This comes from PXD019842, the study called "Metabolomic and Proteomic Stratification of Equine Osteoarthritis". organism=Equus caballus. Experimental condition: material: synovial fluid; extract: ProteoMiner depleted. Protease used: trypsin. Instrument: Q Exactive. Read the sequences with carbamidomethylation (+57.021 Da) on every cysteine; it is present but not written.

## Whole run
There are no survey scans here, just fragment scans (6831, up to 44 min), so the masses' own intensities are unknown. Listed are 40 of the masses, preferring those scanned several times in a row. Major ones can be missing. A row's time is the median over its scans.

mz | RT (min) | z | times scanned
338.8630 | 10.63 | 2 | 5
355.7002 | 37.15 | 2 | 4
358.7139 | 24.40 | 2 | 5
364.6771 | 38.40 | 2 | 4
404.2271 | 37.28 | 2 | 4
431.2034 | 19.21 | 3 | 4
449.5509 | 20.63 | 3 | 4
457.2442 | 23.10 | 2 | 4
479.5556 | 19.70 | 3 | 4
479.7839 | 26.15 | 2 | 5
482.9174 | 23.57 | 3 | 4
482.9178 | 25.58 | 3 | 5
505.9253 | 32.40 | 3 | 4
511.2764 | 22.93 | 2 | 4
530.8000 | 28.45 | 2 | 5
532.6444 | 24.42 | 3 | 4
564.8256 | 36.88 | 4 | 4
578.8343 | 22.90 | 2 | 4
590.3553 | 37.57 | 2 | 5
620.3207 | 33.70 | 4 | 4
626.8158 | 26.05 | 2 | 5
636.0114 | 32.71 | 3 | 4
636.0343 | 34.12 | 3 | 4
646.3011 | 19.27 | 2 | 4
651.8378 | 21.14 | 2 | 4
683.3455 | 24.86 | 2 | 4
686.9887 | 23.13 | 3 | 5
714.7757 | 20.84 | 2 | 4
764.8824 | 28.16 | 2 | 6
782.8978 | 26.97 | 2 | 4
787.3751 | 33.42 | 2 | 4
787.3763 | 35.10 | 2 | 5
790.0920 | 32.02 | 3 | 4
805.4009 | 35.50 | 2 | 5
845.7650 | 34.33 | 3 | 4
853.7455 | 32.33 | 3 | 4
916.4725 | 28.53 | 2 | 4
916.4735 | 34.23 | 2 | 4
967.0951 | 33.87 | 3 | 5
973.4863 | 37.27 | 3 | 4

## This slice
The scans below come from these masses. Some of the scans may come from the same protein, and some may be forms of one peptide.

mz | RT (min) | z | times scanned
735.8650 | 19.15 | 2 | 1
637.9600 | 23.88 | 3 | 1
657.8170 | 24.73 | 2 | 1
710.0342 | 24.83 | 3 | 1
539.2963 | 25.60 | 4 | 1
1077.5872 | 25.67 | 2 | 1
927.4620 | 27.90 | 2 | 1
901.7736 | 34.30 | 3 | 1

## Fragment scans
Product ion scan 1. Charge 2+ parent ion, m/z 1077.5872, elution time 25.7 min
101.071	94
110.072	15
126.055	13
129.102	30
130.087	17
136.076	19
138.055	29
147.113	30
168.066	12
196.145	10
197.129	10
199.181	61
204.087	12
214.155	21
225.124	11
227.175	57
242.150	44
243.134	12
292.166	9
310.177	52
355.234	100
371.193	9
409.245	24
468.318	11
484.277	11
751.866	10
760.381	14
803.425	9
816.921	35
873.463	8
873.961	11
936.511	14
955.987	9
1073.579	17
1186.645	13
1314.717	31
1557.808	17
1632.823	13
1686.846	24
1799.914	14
Proposed peptides:
1. ILQIENEGAIHREEIVYK | 99%
Protein: C4a anaphylatoxin (LOC100059239, A0A9L0R7H5)
Assignments:
  101.071 imm(Q)
  110.072 imm(H)
  129.102 y1-H2O
  130.087 y1-NH3
  136.076 imm(Y)
  147.113 y1
  199.181 a2
  214.155 int LQ-CO
  225.124 int IE-H2O
  227.175 b2
  242.150 int LQ
  243.134 int IE
  292.166 y2-H2O
  310.177 y2
  355.234 b3
  371.193 int QIE
  409.245 y3
  468.318 b4
  484.277 int LQIE
  816.921 b14++
  873.463 b15++
  873.961 b15++ M+1
  936.511 y7
  955.987 y16-NH3++
  1073.579 y8
  1314.717 y11
  1557.808 y13
  1632.823 b14
  1686.846 y14
  1799.914 y15

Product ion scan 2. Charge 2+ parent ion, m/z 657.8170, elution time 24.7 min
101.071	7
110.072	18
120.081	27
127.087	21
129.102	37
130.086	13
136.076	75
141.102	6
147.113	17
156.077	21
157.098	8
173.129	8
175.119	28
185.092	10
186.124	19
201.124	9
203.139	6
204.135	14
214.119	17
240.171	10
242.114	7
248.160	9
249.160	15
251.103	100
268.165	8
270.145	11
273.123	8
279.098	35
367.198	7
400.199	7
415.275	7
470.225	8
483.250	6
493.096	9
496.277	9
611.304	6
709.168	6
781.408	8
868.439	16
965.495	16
Proposed peptides:
1. DYAPSGIDTFTK | 99%
Protein: Ceruloplasmin (CP, F6PQ46)
Assignments:
  120.081 imm(F)
  129.102 y1-H2O
  130.086 y1-NH3
  136.076 imm(Y)
  147.113 y1
  157.098 int PS-CO
  185.092 int PS
  242.114 int PSG
  248.160 y2
  251.103 a2
  279.098 b2
  470.225 int PSGID
  483.250 y9++
  496.277 y4
  611.304 y5
  781.408 y7
  868.439 y8
  965.495 y9

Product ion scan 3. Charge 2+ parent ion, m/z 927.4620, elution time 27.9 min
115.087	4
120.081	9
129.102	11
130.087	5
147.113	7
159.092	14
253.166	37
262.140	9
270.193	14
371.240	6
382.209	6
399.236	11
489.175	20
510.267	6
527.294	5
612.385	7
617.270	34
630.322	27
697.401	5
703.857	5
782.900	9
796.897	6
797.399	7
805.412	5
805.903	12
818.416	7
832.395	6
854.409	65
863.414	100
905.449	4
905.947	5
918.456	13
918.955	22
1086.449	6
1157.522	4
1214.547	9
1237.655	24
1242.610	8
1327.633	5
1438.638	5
Proposed peptides: unknown

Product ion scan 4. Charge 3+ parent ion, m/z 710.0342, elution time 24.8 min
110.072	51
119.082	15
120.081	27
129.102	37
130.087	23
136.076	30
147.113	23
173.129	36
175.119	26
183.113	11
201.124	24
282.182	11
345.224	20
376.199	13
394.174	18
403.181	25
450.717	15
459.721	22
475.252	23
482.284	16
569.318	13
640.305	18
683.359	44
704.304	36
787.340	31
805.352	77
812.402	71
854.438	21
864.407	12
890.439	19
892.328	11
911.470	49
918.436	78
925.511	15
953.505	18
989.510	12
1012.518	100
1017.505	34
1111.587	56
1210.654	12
Proposed peptides:
1. M[+15.9949]RPSTDTLVVTVENSHGLR | 99%
Protein: C4a anaphylatoxin (LOC100059239, A0A9L0R7H5)
Assignments:
  110.072 imm(H)
  173.129 int VT-CO
  175.119 y1
  183.113 int VT-H2O
  201.124 int VT
  345.224 y3
  394.174 b7-H2O++
  403.181 b7++
  450.717 b8-H2O++
  459.721 b8++
  482.284 y4
  569.318 y5
  640.305 b6-CH4SO
  683.359 y6
  704.304 b6
  787.340 b7-H2O
  805.352 b7
  812.402 y7
  854.438 b8-CH4SO
  890.439 a8
  911.470 y8
  918.436 b8
  953.505 b9-CH4SO
  989.510 a9
  1012.518 y9
  1017.505 b9
  1111.587 y10
  1210.654 y11

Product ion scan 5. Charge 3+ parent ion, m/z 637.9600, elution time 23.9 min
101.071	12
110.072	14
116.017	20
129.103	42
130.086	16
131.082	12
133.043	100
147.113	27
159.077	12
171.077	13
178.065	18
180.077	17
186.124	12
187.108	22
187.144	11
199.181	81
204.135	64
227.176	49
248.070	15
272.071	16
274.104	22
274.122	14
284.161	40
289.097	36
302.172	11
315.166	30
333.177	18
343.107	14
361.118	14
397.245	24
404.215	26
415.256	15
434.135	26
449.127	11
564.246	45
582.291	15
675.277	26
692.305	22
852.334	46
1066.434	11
Proposed peptides:
1. LLSTLCSADVCQCAEGK | 99%
Protein: C4a anaphylatoxin (LOC100059239, A0A9L0R7H5)
Assignments:
  101.071 imm(Q)
  129.103 y1-H2O
  130.086 y1-NH3
  131.082 int SA-CO
  133.043 imm(C(cam))
  147.113 y1
  159.077 int SA
  186.124 y2-H2O
  187.108 y2-NH3
  199.181 a2
  204.135 y2
  227.176 b2
  248.070 int CS
  274.104 int SAD
  274.122 int LC
  284.161 int LST-H2O
  289.097 int CQ
  302.172 int LST
  315.166 y3-H2O
  333.177 y3
  343.107 int CAE-H2O
  361.118 int CAE
  397.245 b4-H2O
  404.215 y4
  415.256 b4
  434.135 int CSAD
  449.127 int CQC
  564.246 y5
  675.277 y6-NH3
  692.305 y6
  852.334 y7
  1066.434 y9

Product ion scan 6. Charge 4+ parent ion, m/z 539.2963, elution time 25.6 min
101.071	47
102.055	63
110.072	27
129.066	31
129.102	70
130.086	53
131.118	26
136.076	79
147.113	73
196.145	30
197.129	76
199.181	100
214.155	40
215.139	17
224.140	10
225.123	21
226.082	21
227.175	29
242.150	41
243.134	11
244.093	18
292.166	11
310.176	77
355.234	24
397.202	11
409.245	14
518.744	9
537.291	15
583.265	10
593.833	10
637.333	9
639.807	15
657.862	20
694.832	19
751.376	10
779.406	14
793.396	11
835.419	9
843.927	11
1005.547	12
Same neutral mass as scan 1, at another charge and at about the same time. Shared peaks include that scan's b2, b3, y1, y2 and y3.
Proposed peptides:
1. ILQIENEGAIHREEIVYK | 99%
Protein: C4a anaphylatoxin (LOC100059239, A0A9L0R7H5)
Assignments:
  101.071 imm(Q)
  102.055 imm(E)
  110.072 imm(H)
  129.066 int GA
  129.102 y1-H2O
  130.086 y1-NH3
  136.076 imm(Y)
  147.113 y1
  199.181 a2
  214.155 int LQ-CO
  215.139 int IE-CO
  225.123 int IE-H2O
  226.082 int EN-H2O
  227.175 b2
  242.150 int LQ
  243.134 int IE
  244.093 int EN
  292.166 y2-H2O
  310.176 y2
  355.234 b3
  409.245 y3
  537.291 y8++
  593.833 y9++
  657.862 y11++
  779.406 y13++
  835.419 y14-NH3++
  843.927 y14++

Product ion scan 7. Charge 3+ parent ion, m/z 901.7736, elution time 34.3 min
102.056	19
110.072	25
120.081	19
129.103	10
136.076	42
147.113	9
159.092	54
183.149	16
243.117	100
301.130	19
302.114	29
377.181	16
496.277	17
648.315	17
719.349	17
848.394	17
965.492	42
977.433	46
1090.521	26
Relative to scan 2, the neutral mass is about 1388.68 Da heavier. The peaks in common include scan 2's y1, y4 and y9.
Proposed peptides:
1. HYYIAAEEIIWDYAPSGIDTFTK | 90%
Protein: Ceruloplasmin (CP, F6PQ46)
Assignments:
  102.056 imm(E)
  110.072 imm(H)
  120.081 imm(F)
  129.103 y1-H2O
  136.076 imm(Y)
  147.113 y1
  159.092 imm(W)
  301.130 b2
  302.114 int WD
  496.277 y4
  648.315 b5
  719.349 b6
  848.394 b7
  965.492 y9
  977.433 b8
  1090.521 b9

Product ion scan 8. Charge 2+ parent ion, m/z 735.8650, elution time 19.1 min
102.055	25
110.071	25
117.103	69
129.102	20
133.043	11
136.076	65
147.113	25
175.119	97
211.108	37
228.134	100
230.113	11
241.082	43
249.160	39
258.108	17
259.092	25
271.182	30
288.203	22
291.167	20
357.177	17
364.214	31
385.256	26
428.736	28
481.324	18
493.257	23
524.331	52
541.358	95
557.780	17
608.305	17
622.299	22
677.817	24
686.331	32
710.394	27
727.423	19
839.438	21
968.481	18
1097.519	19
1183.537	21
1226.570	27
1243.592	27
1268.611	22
Proposed peptides:
1. VQEEEEGEPRLR | 99%
Protein: Serpin family A member 10 (SERPINA10, A0A5F5Q4D2)
Assignments:
  102.055 imm(E)
  175.119 y1
  211.108 b2-NH3
  228.134 b2
  230.113 int QE-CO
  241.082 int EE-H2O
  258.108 int QE
  259.092 int EE
  288.203 y2
  357.177 b3
  364.214 y6++
  428.736 y7++
  493.257 y8++
  524.331 y4-NH3
  541.358 y4
  557.780 y9++
  622.299 y10++
  677.817 y11-NH3++
  686.331 y11++
  710.394 y6-NH3
  727.423 y6
  839.438 y7-NH3
  968.481 y8-NH3
  1097.519 y9-NH3
  1226.570 y10-NH3
  1243.592 y10

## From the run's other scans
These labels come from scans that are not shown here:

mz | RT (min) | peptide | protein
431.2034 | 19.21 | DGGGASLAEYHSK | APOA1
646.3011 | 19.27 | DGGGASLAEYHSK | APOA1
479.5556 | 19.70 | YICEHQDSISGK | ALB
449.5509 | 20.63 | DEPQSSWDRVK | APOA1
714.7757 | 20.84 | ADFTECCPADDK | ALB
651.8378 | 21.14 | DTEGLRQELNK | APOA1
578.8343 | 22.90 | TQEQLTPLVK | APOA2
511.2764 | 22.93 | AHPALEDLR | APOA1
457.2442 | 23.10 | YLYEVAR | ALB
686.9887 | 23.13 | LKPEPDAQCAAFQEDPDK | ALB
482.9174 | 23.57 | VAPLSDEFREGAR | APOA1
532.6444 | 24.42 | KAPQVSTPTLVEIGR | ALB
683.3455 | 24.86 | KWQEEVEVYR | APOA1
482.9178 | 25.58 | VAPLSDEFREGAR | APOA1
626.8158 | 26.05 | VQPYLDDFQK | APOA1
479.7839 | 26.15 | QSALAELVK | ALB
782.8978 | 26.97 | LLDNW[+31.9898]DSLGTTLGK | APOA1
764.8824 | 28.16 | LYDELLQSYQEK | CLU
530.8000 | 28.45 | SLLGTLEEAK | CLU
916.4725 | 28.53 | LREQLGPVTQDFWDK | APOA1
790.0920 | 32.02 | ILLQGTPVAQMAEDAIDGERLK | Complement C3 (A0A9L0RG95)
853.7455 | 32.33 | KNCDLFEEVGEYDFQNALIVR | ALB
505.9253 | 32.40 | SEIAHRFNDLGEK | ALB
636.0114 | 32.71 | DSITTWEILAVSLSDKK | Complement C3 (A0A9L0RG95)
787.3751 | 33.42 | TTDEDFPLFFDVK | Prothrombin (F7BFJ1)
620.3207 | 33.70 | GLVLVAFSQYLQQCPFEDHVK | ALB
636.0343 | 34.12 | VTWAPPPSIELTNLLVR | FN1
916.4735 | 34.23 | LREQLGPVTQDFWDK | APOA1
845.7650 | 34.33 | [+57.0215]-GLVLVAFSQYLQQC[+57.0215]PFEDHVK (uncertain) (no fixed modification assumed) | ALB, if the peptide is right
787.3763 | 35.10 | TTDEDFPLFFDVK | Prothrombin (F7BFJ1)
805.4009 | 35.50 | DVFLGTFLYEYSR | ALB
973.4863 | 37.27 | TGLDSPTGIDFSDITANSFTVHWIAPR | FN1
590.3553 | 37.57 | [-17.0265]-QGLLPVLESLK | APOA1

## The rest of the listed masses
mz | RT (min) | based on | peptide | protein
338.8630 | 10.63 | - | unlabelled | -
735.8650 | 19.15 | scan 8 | VQEEEEGEPRLR | SERPINA10
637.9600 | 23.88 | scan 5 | LLSTLCSADVCQCAEGK | C4a anaphylatoxin (A0A9L0R7H5)
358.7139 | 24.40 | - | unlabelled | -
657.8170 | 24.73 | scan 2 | DYAPSGIDTFTK | Ceruloplasmin (F6PQ46)
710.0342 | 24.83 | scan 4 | M[+15.9949]RPSTDTLVVTVENSHGLR | C4a anaphylatoxin (A0A9L0R7H5)
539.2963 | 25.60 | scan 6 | ILQIENEGAIHREEIVYK | C4a anaphylatoxin (A0A9L0R7H5)
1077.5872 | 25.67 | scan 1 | ILQIENEGAIHREEIVYK | C4a anaphylatoxin (A0A9L0R7H5)
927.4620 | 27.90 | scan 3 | unlabelled | -
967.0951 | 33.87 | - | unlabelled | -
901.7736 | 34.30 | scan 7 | HYYIAAEEIIWDYAPSGIDTFTK | Ceruloplasmin (F6PQ46)
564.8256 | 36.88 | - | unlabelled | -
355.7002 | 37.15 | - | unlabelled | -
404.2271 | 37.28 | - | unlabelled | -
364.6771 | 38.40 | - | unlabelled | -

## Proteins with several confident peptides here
- Scans 1, 4, 5 and 6: 3 peptides of C4a anaphylatoxin (LOC100059239, A0A9L0R7H5). These scans cover residues 167-185, 930-947 and 1578-1594 of its 1744 residues.
- Scans 2 and 7: 2 peptides of Ceruloplasmin (CP, F6PQ46). These scans cover residues 372-394 of its 1066 residues.